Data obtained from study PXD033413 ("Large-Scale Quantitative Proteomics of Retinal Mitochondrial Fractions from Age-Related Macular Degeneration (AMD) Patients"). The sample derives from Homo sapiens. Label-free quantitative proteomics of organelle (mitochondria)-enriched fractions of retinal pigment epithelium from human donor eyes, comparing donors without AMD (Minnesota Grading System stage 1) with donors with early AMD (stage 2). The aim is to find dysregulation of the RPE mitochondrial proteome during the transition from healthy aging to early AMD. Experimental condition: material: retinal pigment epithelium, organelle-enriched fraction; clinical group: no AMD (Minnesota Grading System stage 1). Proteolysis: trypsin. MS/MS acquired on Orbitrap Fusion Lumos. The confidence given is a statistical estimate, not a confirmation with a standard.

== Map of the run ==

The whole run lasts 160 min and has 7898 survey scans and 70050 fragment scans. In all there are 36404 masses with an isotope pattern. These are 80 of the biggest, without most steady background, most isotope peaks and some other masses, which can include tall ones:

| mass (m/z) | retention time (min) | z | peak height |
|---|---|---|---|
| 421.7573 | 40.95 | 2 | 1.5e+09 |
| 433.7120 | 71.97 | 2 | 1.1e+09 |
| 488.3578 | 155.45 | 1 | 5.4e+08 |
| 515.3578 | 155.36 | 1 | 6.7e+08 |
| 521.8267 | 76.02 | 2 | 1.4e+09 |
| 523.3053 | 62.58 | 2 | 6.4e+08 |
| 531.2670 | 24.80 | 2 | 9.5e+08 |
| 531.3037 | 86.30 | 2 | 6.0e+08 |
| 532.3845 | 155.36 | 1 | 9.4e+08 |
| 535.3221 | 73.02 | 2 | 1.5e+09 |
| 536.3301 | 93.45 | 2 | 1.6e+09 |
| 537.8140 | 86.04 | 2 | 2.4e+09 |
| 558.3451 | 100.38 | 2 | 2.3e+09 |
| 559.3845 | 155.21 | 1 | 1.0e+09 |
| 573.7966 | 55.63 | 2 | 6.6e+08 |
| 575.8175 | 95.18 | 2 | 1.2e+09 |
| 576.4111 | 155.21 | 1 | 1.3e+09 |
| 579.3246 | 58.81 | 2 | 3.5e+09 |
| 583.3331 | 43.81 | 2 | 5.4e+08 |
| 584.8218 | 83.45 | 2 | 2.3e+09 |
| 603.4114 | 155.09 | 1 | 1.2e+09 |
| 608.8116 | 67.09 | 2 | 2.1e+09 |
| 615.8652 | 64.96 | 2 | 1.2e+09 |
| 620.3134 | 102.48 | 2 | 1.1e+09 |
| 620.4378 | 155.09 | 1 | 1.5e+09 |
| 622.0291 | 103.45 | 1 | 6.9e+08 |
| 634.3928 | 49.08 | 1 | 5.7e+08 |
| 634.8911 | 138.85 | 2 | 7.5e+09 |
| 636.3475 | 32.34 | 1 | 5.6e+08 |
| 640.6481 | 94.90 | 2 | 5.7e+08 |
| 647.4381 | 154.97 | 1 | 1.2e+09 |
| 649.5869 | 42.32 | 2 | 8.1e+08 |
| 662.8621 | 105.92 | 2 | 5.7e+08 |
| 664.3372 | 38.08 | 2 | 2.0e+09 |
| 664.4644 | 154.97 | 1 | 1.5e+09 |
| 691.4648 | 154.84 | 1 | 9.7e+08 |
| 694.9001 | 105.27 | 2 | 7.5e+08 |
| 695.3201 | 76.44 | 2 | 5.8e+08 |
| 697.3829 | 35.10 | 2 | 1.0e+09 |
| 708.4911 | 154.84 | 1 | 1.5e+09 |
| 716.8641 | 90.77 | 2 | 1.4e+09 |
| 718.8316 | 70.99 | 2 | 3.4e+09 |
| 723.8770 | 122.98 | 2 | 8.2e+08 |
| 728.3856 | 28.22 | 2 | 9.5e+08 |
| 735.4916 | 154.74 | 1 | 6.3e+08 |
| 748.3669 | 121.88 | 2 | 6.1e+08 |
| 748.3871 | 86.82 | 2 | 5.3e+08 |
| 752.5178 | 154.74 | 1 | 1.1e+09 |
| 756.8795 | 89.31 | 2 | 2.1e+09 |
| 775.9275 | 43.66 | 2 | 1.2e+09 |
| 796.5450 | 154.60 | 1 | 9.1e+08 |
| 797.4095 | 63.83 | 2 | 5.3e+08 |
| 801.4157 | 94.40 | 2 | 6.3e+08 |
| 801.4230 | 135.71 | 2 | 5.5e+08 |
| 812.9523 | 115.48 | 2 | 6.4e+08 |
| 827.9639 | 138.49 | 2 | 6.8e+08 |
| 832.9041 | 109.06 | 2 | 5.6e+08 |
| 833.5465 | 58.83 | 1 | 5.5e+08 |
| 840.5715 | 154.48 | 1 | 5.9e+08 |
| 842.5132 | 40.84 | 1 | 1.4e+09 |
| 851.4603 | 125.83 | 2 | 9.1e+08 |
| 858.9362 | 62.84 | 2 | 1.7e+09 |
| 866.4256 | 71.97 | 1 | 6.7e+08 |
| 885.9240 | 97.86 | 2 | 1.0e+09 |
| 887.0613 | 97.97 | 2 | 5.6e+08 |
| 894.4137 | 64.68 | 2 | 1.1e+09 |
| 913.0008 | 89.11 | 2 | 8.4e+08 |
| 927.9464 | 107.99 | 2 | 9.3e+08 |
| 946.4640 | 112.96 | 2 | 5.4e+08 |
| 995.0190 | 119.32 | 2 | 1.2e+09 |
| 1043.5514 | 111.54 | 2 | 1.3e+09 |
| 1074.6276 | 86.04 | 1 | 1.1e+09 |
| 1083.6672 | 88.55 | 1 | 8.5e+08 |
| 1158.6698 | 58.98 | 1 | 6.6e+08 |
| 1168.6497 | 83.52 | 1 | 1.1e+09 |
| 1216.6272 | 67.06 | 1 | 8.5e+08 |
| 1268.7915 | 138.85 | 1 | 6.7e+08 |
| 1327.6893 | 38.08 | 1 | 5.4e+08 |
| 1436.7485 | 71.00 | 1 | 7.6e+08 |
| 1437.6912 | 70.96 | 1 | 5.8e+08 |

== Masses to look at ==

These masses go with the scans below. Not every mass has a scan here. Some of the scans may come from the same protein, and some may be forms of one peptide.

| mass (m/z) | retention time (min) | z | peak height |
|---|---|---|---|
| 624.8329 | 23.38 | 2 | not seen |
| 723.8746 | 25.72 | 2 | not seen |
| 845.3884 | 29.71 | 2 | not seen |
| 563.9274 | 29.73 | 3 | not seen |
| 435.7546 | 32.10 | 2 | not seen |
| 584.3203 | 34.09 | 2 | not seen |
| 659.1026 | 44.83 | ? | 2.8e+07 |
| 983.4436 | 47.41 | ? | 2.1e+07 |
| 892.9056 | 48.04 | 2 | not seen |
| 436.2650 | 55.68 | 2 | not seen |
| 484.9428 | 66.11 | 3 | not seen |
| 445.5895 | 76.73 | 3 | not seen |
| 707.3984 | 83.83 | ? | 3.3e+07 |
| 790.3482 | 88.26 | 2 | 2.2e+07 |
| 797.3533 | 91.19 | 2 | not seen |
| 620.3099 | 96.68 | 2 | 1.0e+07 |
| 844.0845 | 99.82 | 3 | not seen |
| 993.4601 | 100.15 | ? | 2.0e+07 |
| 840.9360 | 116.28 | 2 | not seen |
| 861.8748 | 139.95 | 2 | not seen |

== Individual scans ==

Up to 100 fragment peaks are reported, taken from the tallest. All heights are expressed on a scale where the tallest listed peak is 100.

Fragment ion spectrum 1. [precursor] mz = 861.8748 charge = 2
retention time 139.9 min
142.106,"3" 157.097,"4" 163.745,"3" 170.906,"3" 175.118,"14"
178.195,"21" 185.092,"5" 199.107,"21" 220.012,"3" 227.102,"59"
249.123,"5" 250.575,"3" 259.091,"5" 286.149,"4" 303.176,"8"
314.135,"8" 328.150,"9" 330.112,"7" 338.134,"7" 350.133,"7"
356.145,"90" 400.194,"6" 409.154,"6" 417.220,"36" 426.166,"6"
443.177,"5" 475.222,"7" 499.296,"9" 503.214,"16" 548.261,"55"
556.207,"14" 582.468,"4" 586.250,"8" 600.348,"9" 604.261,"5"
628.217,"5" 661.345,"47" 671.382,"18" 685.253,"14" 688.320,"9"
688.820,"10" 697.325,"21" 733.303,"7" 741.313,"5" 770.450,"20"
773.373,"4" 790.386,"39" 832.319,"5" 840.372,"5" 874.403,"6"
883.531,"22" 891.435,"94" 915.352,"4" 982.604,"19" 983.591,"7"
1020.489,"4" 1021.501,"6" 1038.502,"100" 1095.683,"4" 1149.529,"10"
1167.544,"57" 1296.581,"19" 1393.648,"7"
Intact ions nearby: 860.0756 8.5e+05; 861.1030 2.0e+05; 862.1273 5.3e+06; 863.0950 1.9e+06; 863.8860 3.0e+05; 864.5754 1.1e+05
Peak identities: 157.10: SP-CO internal, 175.12: y(1), 185.09: SP internal, 199.11: PE-CO internal, 227.10: PE internal, 249.12: FT internal, 259.09: EE internal, 286.15: y(2)-NH3, 303.18: y(2), 314.14: SPE internal, 330.11: b(3), 338.13: PEE-H2O internal, 356.15: PEE internal, 400.19: y(3)-NH3, 409.15: b(4)-H2O, 417.22: y(3), 443.18: SPEE internal, 475.22: TEIM internal, 503.21: PEEF internal, 548.26: y(4), 556.21: b(5), 604.26: PEEFT internal, 661.35: y(5), 685.25: b(6), 688.32: y(11)-H2O 2+, 688.82: y(11)-H2O 2+ 13C, 697.33: y(11) 2+, 733.30: PEEFTE internal, 790.39: y(6), 832.32: b(7), 874.40: y(7)-NH3, 891.44: y(7), 915.35: b(8)-H2O, 1020.49: y(8)-H2O, 1038.50: y(8), 1149.53: y(9)-H2O, 1167.54: y(9), 1296.58: y(10), 1393.65: y(11)
Rank 1: C(+39.99)VSPEEFTEIMNQR
Est. probability: 0.70
Could also be: something unlisted (0.30)
Source protein: Hydroxymethylglutaryl-CoA synthase, mitochondrial (HMGCS2, P54868), if the peptide is right

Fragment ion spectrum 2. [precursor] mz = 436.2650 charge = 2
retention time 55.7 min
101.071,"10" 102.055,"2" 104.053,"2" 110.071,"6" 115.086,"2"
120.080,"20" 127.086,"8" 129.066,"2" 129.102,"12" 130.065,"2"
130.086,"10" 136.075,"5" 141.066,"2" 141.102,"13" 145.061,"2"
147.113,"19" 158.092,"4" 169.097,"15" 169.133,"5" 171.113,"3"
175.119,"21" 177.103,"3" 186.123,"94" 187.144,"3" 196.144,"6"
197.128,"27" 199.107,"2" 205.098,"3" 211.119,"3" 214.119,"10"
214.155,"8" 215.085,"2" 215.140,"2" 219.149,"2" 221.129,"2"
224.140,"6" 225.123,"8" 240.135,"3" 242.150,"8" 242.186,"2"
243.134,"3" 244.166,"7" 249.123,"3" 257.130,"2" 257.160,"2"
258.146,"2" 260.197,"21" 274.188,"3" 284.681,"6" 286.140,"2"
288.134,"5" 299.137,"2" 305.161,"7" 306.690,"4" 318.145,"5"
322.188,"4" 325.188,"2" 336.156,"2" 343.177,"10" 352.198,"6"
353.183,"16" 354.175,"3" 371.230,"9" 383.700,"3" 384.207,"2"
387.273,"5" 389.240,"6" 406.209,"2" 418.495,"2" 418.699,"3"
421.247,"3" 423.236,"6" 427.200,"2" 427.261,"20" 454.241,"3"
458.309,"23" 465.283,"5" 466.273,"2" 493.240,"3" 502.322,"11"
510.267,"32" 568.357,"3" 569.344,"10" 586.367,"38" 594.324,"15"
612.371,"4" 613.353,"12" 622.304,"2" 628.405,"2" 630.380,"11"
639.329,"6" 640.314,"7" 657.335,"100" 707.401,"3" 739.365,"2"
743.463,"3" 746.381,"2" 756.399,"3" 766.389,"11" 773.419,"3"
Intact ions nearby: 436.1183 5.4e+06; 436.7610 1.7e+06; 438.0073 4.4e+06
Peak identities: 101.07: a(1), 102.06: Imm-E, 129.10: y(1)-H2O, 130.09: y(1)-NH3, 147.11: y(1), 214.16: a(2), 224.14: b(2)-H2O, 225.12: b(2)-NH3, 242.15: b(2), 242.19: y(2)-H2O, 260.20: y(2), 306.69: y(5)-H2O 2+, 352.20: b(3)-H2O, 353.18: b(3)-NH3, 371.23: y(3)-H2O, 389.24: y(3), 427.26: precursor-H2O 2+, 465.28: b(4)-H2O, 502.32: y(4), 594.32: b(5)-H2O, 612.37: y(5)-H2O, 613.35: y(5)-NH3, 630.38: y(5), 707.40: b(6)-H2O, 743.46: y(6)
Rank 1: QLQLELK
Est. probability: 0.50
Could also be: QIQLELK (0.50)
Leucine and isoleucine cannot be told apart here.
Source protein: Golgin subfamily A member 4 (GOLGA4, Q13439) (or a close relative)
Probably co-isolated: NVFSTFR (2+), giving 175.12: y(1), 214.12: b(2), 322.19: y(2), 423.24: y(3), 510.27: y(4), 657.34: y(5), 756.40: y(6)

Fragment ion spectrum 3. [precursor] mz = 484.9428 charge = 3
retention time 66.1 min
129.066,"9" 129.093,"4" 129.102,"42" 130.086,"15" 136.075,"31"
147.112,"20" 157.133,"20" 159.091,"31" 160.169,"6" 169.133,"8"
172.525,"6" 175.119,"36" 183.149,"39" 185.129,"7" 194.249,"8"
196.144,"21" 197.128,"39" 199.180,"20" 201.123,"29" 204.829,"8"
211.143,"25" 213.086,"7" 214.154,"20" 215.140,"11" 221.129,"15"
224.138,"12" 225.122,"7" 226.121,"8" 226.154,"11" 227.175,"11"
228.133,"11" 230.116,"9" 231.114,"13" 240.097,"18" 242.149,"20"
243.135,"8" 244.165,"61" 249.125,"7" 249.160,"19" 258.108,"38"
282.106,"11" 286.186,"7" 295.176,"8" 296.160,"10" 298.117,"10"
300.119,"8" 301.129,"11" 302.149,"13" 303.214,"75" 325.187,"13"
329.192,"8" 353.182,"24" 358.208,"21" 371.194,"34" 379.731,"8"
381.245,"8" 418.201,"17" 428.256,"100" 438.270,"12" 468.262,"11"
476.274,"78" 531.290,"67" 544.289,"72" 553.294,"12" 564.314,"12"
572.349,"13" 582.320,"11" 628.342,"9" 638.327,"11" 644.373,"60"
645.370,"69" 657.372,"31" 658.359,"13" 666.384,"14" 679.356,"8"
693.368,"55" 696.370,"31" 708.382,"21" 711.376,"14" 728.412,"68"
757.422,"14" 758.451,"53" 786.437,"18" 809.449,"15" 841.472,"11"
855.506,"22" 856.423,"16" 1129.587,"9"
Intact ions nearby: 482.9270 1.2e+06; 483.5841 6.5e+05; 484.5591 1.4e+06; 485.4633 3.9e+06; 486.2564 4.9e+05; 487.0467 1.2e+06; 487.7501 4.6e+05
Peak identities: 175.12: y(1), 201.12: a(2), 418.20: y(3), 531.29: y(4), 564.31: b(5)-H2O, 582.32: b(5), 644.37: y(5), 696.37: b(6), 809.45: b(7)
Rank 1: DLKPQNLLINER
Est. probability: 0.90
Could also be: none close
Source protein: Cyclin-dependent kinase 16 (CDK16, Q00536) (or a close relative)

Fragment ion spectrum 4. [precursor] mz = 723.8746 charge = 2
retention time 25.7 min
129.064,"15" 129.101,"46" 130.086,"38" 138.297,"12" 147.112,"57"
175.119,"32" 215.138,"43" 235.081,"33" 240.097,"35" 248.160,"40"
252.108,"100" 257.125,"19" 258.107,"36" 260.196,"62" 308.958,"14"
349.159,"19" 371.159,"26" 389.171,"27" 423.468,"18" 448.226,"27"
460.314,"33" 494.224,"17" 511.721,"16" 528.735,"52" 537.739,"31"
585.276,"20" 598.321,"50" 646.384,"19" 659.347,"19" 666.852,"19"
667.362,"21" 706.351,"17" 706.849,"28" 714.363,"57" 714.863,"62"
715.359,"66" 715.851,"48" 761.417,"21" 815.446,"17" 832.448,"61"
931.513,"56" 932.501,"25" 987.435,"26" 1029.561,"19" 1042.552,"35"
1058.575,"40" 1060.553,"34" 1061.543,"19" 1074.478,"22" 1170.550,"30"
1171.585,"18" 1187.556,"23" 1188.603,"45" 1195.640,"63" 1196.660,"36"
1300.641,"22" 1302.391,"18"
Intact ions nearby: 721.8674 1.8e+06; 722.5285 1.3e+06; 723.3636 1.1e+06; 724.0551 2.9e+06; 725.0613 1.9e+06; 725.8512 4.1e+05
Peak identities: 129.10: y(1)-H2O, 130.09: y(1)-NH3, 147.11: y(1), 235.08: b(2)-NH3, 252.11: b(2), 257.13: QQ internal, 260.20: y(2), 371.16: b(3)-H2O, 389.17: b(3), 460.31: y(4), 494.22: b(8) 2+, 528.74: b(9)-H2O 2+, 537.74: b(9) 2+, 585.28: b(10)-H2O 2+, 598.32: y(10) 2+, 666.85: y(11) 2+, 714.86: precursor-H2O 2+, 715.36: precursor-NH3 2+, 987.44: b(8), 1058.58: y(9), 1074.48: b(9), 1170.55: b(10)-NH3, 1187.56: b(10), 1195.64: y(10), 1300.64: b(11)
Rank 1: NHHQQQVDSIIK
Est. probability: 0.99
Could also be: none close
Source protein: Golgin subfamily A member 4 (GOLGA4, Q13439)

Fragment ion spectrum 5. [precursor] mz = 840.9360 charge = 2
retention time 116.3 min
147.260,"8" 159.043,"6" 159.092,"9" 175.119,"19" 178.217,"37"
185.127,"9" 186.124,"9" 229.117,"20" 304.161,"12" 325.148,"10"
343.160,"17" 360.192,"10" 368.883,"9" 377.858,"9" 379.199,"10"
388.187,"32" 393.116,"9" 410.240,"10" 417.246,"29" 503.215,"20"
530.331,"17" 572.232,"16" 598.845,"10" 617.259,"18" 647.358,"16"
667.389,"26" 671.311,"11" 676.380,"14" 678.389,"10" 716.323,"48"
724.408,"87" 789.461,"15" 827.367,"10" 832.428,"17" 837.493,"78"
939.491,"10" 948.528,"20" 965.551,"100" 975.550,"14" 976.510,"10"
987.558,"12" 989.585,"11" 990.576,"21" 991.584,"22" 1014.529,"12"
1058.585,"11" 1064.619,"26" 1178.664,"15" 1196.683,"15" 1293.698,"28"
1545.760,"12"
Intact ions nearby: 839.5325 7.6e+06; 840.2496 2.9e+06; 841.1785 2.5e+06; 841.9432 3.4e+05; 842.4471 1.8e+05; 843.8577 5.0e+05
Peak identities: 175.12: y(1), 229.12: LD internal, 304.16: y(2), 343.16: LDN internal, 360.19: a(3), 388.19: b(3), 410.24: y(7)-H2O 2+, 417.25: y(3), 503.22: b(4), 530.33: y(4), 617.26: b(5), 647.36: y(11) 2+, 667.39: y(5), 716.32: b(6), 724.41: y(6), 827.37: b(7)-NH3, 832.43: precursor-NH3 2+, 837.49: y(7), 948.53: y(8)-NH3, 965.55: y(8), 1064.62: y(9), 1178.66: y(10), 1293.70: y(11)
Rank 1: (-18.01)-EYLDNVQLGHILER
Est. probability: 0.75
Could also be: something unlisted (0.25)
Source protein: ATP-binding cassette sub-family D member 3 (ABCD3, P28288), if the peptide is right

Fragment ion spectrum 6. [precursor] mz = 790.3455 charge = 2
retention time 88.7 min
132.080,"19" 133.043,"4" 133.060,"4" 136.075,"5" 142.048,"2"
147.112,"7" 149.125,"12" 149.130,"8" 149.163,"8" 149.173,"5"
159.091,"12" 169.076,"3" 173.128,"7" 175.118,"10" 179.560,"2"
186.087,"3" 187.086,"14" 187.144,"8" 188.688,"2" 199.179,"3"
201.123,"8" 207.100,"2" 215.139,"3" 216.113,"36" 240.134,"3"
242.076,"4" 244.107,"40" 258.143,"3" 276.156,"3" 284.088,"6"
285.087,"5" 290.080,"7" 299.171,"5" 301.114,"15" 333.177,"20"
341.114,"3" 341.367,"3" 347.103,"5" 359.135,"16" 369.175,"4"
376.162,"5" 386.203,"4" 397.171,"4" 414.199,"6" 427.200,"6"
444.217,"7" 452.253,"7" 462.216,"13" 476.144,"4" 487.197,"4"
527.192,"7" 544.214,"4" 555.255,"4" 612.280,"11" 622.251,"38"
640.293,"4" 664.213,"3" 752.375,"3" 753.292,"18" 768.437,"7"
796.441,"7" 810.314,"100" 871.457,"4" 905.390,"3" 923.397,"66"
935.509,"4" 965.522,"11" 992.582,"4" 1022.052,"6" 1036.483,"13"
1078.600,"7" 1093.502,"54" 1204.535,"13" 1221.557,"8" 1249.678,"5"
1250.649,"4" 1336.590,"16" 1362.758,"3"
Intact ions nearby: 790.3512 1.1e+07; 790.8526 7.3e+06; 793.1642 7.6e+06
Peak identities: 133.04: Imm-C(cam), 147.11: y(1), 159.09: Imm-W, 186.09: QG internal, 216.11: a(2), 244.11: b(2), 258.14: y(2)-H2O, 276.16: y(2), 290.08: C(+57.02)E internal, 299.17: QGL internal, 301.11: DQG internal, 333.18: y(3), 347.10: C(+57.02)EG internal, 359.14: b(3), 414.20: DQGL internal, 462.22: y(4), 476.14: C(+57.02)EGE internal, 487.20: b(4), 527.19: b(5)-NH3, 544.21: b(5), 622.25: y(5), 752.38: b(7)-H2O, 753.29: y(6), 810.31: y(7), 905.39: y(8)-H2O, 923.40: y(8), 1036.48: y(9), 1093.50: y(10), 1204.54: y(11)-NH3, 1221.56: y(11), 1336.59: y(12)
Rank 1: GWDQGLLGMC(+57.02)EGEK
Est. probability: 0.99
Could also be: none close
Source protein: Peptidyl-prolyl cis-trans isomerase FKBP2 (FKBP2, P26885)

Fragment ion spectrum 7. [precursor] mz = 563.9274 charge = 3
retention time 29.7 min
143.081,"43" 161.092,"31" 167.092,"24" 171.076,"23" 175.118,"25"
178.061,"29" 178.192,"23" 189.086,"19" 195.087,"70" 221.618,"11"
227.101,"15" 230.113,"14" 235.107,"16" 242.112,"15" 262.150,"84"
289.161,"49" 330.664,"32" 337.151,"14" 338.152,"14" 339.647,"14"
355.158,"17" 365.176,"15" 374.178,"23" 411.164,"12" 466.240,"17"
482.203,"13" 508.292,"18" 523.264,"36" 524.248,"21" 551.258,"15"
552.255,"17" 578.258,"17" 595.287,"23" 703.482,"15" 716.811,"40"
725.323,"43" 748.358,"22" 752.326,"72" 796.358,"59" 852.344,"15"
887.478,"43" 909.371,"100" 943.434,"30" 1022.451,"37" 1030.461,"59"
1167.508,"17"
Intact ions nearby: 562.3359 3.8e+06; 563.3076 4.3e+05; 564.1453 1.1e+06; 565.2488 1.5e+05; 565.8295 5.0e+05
Peak identities: 143.08: AA internal, 167.09: a(2), 175.12: y(1), 195.09: b(2), 230.11: SAA internal, 235.11: SF internal, 262.15: y(2), 330.66: b(7) 2+, 365.18: b(8)-H2O 2+, 374.18: b(8) 2+, 523.26: b(6), 578.26: y(5), 725.32: y(6), 748.36: y(14) 2+, 796.36: y(7), 943.43: y(8), 1030.46: y(9), 1167.51: y(10)
Rank 1: GHSAAVHSFAFSNDSR
Est. probability: 0.99
Could also be: none close
Source protein: Transducin beta-like protein 2 (TBL2, Q9Y4P3)

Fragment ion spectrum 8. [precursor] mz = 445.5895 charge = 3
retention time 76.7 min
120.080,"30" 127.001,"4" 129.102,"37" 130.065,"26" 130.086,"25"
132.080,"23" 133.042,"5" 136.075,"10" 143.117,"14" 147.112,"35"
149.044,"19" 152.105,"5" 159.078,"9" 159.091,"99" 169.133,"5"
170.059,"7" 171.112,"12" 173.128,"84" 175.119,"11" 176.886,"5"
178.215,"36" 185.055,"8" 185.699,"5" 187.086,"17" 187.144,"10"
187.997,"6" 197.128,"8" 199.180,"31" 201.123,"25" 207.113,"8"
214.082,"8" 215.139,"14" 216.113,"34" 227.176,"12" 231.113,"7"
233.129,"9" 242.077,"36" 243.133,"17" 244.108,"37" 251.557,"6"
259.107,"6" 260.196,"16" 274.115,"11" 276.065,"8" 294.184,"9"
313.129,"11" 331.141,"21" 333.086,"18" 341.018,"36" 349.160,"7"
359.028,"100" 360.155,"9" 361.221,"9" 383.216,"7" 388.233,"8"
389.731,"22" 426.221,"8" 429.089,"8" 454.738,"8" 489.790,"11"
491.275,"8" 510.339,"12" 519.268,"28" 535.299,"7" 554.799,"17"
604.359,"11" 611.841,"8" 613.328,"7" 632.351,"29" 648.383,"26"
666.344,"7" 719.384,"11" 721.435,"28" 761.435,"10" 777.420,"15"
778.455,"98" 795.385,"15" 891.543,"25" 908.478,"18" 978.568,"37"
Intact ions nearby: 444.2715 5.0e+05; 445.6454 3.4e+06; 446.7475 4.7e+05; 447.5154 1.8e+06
Peak identities: 129.10: y(1)-H2O, 130.09: y(1)-NH3, 143.12: a(2), 147.11: y(1), 159.09: Imm-W, 171.11: b(2), 187.14: y(3) 2+, 260.20: y(2), 313.13: GWS-H2O internal, 331.14: GWS internal, 349.16: PNH internal, 361.22: y(6) 2+, 389.73: y(7) 2+, 489.79: y(9) 2+, 510.34: y(4), 721.44: y(6), 761.44: y(7)-NH3, 778.46: y(7), 891.54: y(8), 978.57: y(9)
Rank 1: LGWSIGPNHLIK
Est. probability: 0.99
Could also be: none close
Source protein: Kynurenine--oxoglutarate transaminase 3 (KYAT3, Q6YP21)

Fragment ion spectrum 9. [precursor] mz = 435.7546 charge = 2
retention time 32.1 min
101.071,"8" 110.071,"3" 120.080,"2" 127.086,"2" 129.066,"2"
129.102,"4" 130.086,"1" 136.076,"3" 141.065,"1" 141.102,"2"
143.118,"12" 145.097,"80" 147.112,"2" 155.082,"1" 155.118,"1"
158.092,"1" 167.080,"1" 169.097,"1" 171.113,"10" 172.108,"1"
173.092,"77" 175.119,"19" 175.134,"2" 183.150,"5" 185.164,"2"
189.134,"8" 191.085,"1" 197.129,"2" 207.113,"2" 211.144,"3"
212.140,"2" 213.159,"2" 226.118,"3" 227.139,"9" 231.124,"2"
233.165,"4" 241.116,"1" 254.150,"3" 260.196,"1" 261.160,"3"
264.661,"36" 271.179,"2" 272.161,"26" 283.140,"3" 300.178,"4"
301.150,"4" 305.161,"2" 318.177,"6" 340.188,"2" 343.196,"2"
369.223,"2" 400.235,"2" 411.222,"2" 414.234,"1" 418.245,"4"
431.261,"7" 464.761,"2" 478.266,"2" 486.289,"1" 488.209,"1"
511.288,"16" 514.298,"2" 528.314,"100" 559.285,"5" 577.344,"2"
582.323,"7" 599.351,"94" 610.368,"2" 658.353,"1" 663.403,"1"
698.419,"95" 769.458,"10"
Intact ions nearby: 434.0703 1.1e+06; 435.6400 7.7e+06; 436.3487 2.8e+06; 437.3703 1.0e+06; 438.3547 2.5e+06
Peak identities: 101.07: a(1), 129.10: y(1)-H2O, 130.09: y(1)-NH3, 147.11: y(1), 261.16: y(2), 264.66: y(5) 2+, 301.15: y(3)-NH3, 318.18: y(3), 343.20: b(3), 414.23: y(4)-NH3, 431.26: y(4), 511.29: y(5)-NH3, 528.31: y(5)
Rank 1: QITPLGNK
Est. probability: 0.65
Could also be: QITLPGNK (0.05); something unlisted (0.30)
These differ by one swap of neighbours.

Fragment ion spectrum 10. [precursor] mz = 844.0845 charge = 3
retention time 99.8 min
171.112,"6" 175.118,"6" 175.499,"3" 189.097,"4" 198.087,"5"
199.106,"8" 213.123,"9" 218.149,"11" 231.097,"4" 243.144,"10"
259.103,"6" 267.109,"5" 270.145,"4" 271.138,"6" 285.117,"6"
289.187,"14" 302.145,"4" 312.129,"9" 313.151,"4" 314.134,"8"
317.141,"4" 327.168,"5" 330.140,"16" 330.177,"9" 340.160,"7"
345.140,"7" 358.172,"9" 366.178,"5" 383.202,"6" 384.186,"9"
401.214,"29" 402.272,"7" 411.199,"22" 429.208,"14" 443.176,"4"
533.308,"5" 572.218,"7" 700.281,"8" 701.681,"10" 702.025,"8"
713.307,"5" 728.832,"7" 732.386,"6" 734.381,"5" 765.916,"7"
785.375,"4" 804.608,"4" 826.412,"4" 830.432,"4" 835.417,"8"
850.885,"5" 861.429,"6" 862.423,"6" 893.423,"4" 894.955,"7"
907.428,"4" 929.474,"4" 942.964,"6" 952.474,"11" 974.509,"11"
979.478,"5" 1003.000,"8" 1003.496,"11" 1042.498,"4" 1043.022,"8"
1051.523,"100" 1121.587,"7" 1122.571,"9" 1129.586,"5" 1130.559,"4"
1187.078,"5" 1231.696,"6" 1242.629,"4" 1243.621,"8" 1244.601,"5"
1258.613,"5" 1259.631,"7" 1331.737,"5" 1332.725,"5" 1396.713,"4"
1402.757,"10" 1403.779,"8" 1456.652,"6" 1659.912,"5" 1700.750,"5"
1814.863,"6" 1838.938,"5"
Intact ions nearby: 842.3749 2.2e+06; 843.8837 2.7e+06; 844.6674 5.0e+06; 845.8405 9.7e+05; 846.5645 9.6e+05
Peak identities: 198.09: b(3)-H2O, 218.15: y(2), 259.10: SGGG internal, 271.14: GGGV internal, 289.19: y(3), 302.15: a(5), 312.13: b(5)-H2O, 314.13: PTD internal, 330.14: b(5), 358.17: QATG internal, 401.21: a(6), 402.27: y(4), 411.20: b(6)-H2O, 429.21: b(6), 443.18: PTDE internal, 533.31: y(5), 572.22: PTDEE internal, 700.28: PTDEEQ internal, 765.92: y(14) 2+, 830.43: y(15) 2+, 894.96: y(16) 2+, 952.47: y(17) 2+, 1003.00: y(18) 2+, 1003.50: y(18) 2+ 13C, 1043.02: y(19)-NH3 2+, 1051.52: y(19) 2+, 1129.59: y(21) 2+, 1331.74: y(12), 1402.76: y(13)
Rank 1: ASGGGVPTDEEQATGLEREIMLAAK
Est. probability: 0.99
Could also be: none close
Source protein: Cytochrome c oxidase subunit 5B, mitochondrial (COX5B, P10606)

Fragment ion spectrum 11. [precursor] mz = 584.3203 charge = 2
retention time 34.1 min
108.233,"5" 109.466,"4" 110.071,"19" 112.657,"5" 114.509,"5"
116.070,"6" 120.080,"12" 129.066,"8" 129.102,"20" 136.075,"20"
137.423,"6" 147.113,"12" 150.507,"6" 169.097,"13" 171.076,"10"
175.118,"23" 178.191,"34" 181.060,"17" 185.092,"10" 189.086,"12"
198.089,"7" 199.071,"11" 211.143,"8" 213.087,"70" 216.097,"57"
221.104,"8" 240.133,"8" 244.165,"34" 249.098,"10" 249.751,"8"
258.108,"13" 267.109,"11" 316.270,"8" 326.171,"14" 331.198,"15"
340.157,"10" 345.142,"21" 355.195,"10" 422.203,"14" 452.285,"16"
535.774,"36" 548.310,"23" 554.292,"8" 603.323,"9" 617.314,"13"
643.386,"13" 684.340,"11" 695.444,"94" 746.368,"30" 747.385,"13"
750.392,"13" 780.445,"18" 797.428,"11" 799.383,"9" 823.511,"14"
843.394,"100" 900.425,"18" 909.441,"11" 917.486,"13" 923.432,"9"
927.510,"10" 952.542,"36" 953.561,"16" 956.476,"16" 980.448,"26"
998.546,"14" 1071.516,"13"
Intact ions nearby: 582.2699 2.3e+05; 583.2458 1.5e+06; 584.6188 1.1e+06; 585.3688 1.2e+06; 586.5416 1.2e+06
Peak identities: 129.10: y(1)-H2O, 147.11: y(1), 198.09: b(2)-H2O, 199.07: b(2)-NH3, 216.10: b(2), 244.17: y(2), 345.14: b(3), 355.20: y(3)-NH3, 452.29: QPLL internal, 695.44: y(6), 823.51: y(7), 952.54: y(8)
Rank 1: SQEQPLLQPK
Est. probability: 0.99
Could also be: none close
Source protein: RING finger protein unkempt homolog (UNK, Q9C0B0)

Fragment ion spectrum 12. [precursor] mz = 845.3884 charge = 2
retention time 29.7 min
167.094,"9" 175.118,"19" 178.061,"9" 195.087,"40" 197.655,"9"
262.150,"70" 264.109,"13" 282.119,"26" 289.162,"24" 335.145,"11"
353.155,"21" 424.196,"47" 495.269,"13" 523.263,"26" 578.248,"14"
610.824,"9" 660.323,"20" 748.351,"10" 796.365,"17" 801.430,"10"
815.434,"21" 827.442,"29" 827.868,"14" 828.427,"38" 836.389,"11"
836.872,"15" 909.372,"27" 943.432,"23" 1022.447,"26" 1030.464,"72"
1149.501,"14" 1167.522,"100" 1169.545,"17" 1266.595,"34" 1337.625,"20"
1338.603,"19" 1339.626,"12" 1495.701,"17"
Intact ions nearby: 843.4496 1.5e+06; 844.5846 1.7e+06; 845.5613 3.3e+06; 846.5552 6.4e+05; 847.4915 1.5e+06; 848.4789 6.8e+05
The same neutral mass as scan 7, in a different charge state and at about the same time. Shared peaks include that scan's y(1), y(2), y(5), y(7), y(8), y(9), y(10) and y(14) 2+.
Peak identities: 167.09: a(2), 175.12: y(1), 195.09: b(2), 262.15: y(2), 264.11: b(3)-H2O, 282.12: b(3), 335.15: b(4)-H2O, 353.16: b(4), 424.20: b(5), 495.27: a(6), 523.26: b(6), 578.25: y(5), 660.32: b(7), 748.35: y(14) 2+, 796.37: y(7), 836.39: precursor-H2O 2+, 836.87: precursor-NH3 2+, 943.43: y(8), 1030.46: y(9), 1149.50: y(10)-H2O, 1167.52: y(10), 1266.60: y(11), 1337.63: y(12), 1495.70: y(14)
Rank 1: GHSAAVHSFAFSNDSR
Est. probability: 0.99
Could also be: none close
Source protein: Transducin beta-like protein 2 (TBL2, Q9Y4P3)

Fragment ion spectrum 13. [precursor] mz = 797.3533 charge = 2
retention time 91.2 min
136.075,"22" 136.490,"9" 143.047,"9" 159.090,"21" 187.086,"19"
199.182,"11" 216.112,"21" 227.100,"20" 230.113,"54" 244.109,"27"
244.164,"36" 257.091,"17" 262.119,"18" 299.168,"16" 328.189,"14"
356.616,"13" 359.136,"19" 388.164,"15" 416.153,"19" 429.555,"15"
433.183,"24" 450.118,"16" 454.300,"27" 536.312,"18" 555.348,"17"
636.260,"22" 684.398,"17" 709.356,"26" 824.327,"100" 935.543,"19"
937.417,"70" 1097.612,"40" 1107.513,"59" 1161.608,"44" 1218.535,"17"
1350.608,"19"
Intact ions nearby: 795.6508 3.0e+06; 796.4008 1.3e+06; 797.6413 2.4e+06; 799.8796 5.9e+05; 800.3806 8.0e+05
Peak identities: 159.09: Imm-W, 216.11: a(2), 244.11: b(2), 359.14: b(3), 636.26: y(5), 824.33: y(7), 937.42: y(8), 1107.51: y(10), 1218.54: y(11)-NH3, 1350.61: y(12)
Rank 1: GWDQGLLGMC(+57.02)E(+14.02)GEK
Est. probability: 0.20
Could also be: GWDQGLLGMC(+57.02)EGE(+14.02)K (0.20); something unlisted (0.60)
The peaks do not settle the modification site.
Source protein: Peptidyl-prolyl cis-trans isomerase FKBP2 (FKBP2, P26885), if the peptide is right

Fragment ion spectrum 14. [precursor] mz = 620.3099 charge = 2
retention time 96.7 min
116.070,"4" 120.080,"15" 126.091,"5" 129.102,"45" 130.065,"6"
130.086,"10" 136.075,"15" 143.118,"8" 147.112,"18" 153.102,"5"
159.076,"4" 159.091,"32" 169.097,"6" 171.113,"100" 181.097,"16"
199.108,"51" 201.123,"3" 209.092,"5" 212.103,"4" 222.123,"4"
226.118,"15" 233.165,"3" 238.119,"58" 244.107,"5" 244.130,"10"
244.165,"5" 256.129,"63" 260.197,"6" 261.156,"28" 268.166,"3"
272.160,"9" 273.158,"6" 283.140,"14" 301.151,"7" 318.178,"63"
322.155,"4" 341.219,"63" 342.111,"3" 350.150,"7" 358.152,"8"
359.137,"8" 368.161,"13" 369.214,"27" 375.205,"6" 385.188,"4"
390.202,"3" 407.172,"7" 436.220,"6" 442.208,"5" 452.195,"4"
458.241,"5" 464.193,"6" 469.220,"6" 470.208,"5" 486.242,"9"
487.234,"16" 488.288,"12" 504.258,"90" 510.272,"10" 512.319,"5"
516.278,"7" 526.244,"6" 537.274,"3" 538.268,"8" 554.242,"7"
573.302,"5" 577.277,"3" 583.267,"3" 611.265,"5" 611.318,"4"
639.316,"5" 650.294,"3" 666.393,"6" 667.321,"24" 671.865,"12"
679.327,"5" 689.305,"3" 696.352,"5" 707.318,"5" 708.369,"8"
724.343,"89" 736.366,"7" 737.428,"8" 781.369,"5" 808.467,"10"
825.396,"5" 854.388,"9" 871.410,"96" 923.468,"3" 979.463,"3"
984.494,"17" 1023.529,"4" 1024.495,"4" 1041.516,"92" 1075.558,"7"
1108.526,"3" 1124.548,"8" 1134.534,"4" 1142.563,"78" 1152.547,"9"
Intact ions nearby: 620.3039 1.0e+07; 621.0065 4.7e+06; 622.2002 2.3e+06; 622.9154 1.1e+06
Peak identities: 120.08: Imm-F, 129.10: y(1)-H2O, 130.09: y(1)-NH3, 136.08: Imm-Y, 147.11: y(1), 159.08: TG internal, 159.09: Imm-W, 171.11: a(2), 181.10: b(2)-H2O, 199.11: b(2), 238.12: b(3)-H2O, 244.11: WG internal, 244.13: y(2)-NH3, 256.13: b(3), 261.16: y(2), 272.16: TGL internal, 301.15: y(3)-NH3, 318.18: y(3), 322.16: YW-CO internal, 341.22: a(4), 350.15: YW internal, 358.15: WGN internal, 368.16: FGY internal, 369.21: b(4), 375.21: GLFG internal, 407.17: GYW internal, 464.19: GYWG internal, 487.23: y(4)-NH3, 488.29: a(5), 504.26: y(4), 516.28: b(5), 554.24: FGYW internal, 573.30: b(6), 650.29: y(5)-NH3, 667.32: y(5), 707.32: y(6)-NH3, 708.37: a(7), 724.34: y(6), 736.37: b(7), 854.39: y(7)-NH3, 871.41: y(7), 979.46: b(9), 984.49: y(8), 1024.50: y(9)-NH3, 1041.52: y(9), 1124.55: y(10)-H2O, 1142.56: y(10)
Rank 1: PTGLFGYWGNK
Est. probability: 0.99
Could also be: none close
Source protein: Inositol polyphosphate 5-phosphatase K (INPP5K, Q9BT40)

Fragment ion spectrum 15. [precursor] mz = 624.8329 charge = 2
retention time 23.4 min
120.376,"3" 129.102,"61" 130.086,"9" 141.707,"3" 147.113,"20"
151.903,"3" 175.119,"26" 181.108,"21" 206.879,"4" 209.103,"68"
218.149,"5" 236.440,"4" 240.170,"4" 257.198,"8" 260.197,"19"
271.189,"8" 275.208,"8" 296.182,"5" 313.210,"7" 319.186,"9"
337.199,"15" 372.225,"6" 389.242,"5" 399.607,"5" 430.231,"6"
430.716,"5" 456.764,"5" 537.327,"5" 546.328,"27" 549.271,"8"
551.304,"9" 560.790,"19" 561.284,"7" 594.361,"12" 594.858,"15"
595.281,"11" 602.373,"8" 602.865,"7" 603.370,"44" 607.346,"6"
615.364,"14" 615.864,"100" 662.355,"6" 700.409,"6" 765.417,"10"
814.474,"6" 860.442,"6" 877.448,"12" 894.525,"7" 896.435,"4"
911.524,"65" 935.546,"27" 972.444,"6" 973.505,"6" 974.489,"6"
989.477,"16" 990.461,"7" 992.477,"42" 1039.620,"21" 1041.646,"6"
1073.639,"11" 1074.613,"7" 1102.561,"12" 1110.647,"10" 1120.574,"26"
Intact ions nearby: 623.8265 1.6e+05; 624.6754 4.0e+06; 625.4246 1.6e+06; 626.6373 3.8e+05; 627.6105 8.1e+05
Peak identities: 129.10: y(1)-H2O, 130.09: y(1)-NH3, 147.11: y(1), 240.17: b(2)-NH3, 257.20: b(2), 260.20: y(2), 372.23: b(3), 389.24: y(3), 430.72: b(7) 2+, 549.27: y(4), 560.79: y(9) 2+, 662.36: y(5), 700.41: b(6), 860.44: b(7), 877.45: y(7), 972.44: b(8)-NH3, 989.48: b(8), 992.48: y(8), 1102.56: b(9), 1120.57: y(9)
Rank 1: KKDSQIC(+57.02)ELK
Est. probability: 0.99
Could also be: none close
Source protein: Mesencephalic astrocyte-derived neurotrophic factor (MANF, P55145)

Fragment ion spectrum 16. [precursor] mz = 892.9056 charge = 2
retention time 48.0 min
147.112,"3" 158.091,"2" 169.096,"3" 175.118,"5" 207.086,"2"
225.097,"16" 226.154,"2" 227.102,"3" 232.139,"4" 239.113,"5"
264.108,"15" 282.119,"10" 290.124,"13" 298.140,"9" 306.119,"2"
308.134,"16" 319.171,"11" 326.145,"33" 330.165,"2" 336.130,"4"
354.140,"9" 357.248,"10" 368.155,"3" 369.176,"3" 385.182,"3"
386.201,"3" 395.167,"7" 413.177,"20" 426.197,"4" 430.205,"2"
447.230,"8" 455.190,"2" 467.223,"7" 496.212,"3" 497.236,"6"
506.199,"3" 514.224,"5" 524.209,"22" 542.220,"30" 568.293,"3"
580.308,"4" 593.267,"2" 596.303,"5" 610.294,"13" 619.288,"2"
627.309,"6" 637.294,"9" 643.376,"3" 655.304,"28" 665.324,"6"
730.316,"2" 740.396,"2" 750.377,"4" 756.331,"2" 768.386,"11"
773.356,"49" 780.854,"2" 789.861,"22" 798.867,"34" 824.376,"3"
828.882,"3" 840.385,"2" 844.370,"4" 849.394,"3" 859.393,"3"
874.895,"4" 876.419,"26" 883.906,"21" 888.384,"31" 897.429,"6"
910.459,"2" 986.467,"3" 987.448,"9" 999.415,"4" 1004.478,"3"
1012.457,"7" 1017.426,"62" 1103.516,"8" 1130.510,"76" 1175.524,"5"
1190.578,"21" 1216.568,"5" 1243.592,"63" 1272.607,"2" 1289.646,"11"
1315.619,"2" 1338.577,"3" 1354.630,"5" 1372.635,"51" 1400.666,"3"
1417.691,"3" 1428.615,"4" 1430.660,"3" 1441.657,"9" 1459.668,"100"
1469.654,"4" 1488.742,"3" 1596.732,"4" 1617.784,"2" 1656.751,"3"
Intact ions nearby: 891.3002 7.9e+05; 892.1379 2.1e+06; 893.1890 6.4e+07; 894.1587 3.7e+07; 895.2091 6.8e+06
Peak identities: 158.09: y(1)-NH3, 175.12: y(1), 207.09: HS-H2O internal, 225.10: HS internal, 232.14: y(2), 239.11: TH internal, 308.13: b(3)-H2O, 319.17: y(3), 326.15: b(3), 330.17: SEL internal, 336.13: HSE-H2O internal, 354.14: HSE internal, 385.18: a(4), 395.17: b(4)-H2O, 413.18: b(4), 430.21: y(4)-NH3, 447.23: y(4), 455.19: YYQ internal, 467.22: HSEL internal, 514.22: a(5), 524.21: b(5)-H2O, 542.22: b(5), 593.27: y(5)-NH3, 610.29: y(5), 627.31: a(6), 637.29: b(6)-H2O, 655.30: b(6), 740.40: a(7), 750.38: b(7)-H2O, 756.33: y(6)-NH3, 768.39: b(7), 773.36: y(6), 789.86: y(13)-H2O 2+, 798.87: y(13) 2+, 840.39: y(14)-H2O 2+, 849.39: y(14) 2+, 883.91: precursor-H2O 2+, 888.38: y(7), 897.43: b(8), 999.42: y(8)-H2O, 1012.46: b(9), 1017.43: y(8), 1130.51: y(9), 1175.52: b(10), 1243.59: y(10), 1338.58: b(11), 1354.63: y(11)-H2O, 1372.64: y(11), 1441.66: y(12)-H2O, 1459.67: y(12), 1596.73: y(13)
Rank 1: STHSELLEDYYQSGR
Est. probability: 0.99
Could also be: none close
Source protein: ATP-binding cassette sub-family D member 3 (ABCD3, P28288)
Probably co-isolated: KPEDVLDDDDAGSAPLK (2+), giving 147.11: y(1), 226.15: b(2), 357.25: y(3), 643.38: y(7), 1216.57: y(12), 1428.62: b(14), 1430.66: y(14), 1656.75: y(16)

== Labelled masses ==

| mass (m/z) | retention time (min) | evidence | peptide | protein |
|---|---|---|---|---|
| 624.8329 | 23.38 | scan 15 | KKDSQIC(+57.02)ELK | MANF |
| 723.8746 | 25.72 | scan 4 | NHHQQQVDSIIK | GOLGA4 |
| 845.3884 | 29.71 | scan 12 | GHSAAVHSFAFSNDSR | TBL2 |
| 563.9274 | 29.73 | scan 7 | GHSAAVHSFAFSNDSR | TBL2 |
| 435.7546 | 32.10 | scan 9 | QITPLGNK (uncertain) | - |
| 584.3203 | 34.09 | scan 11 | SQEQPLLQPK | UNK |
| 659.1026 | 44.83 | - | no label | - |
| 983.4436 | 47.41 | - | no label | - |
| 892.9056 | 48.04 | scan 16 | STHSELLEDYYQSGR | ABCD3 |
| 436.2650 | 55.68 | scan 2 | QLQLELK (I or L uncertain) | GOLGA4 (or a close relative) |
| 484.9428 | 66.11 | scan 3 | DLKPQNLLINER | CDK16 (or a close relative) |
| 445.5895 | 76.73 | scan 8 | LGWSIGPNHLIK | KYAT3 |
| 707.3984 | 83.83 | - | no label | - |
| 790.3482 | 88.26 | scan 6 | GWDQGLLGMC(+57.02)EGEK | FKBP2 |
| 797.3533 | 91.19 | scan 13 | GWDQGLLGMC(+57.02)E(+14.02)GEK (only a guess) | FKBP2, if the peptide is right |
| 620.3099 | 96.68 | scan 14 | PTGLFGYWGNK | INPP5K |
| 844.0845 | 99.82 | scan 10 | ASGGGVPTDEEQATGLEREIMLAAK | COX5B |
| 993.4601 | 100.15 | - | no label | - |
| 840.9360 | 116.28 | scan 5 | (-18.01)-EYLDNVQLGHILER (uncertain) | ABCD3, if the peptide is right |
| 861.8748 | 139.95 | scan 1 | C(+39.99)VSPEEFTEIMNQR (uncertain) | HMGCS2, if the peptide is right |

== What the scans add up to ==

- Scans 2 and 4: 2 peptides of Golgin subfamily A member 4 (GOLGA4, Q13439). These scans cover residues 730-741 and 1464-1470 of its 2230 residues. 1 of the peptides could also come from a close relative.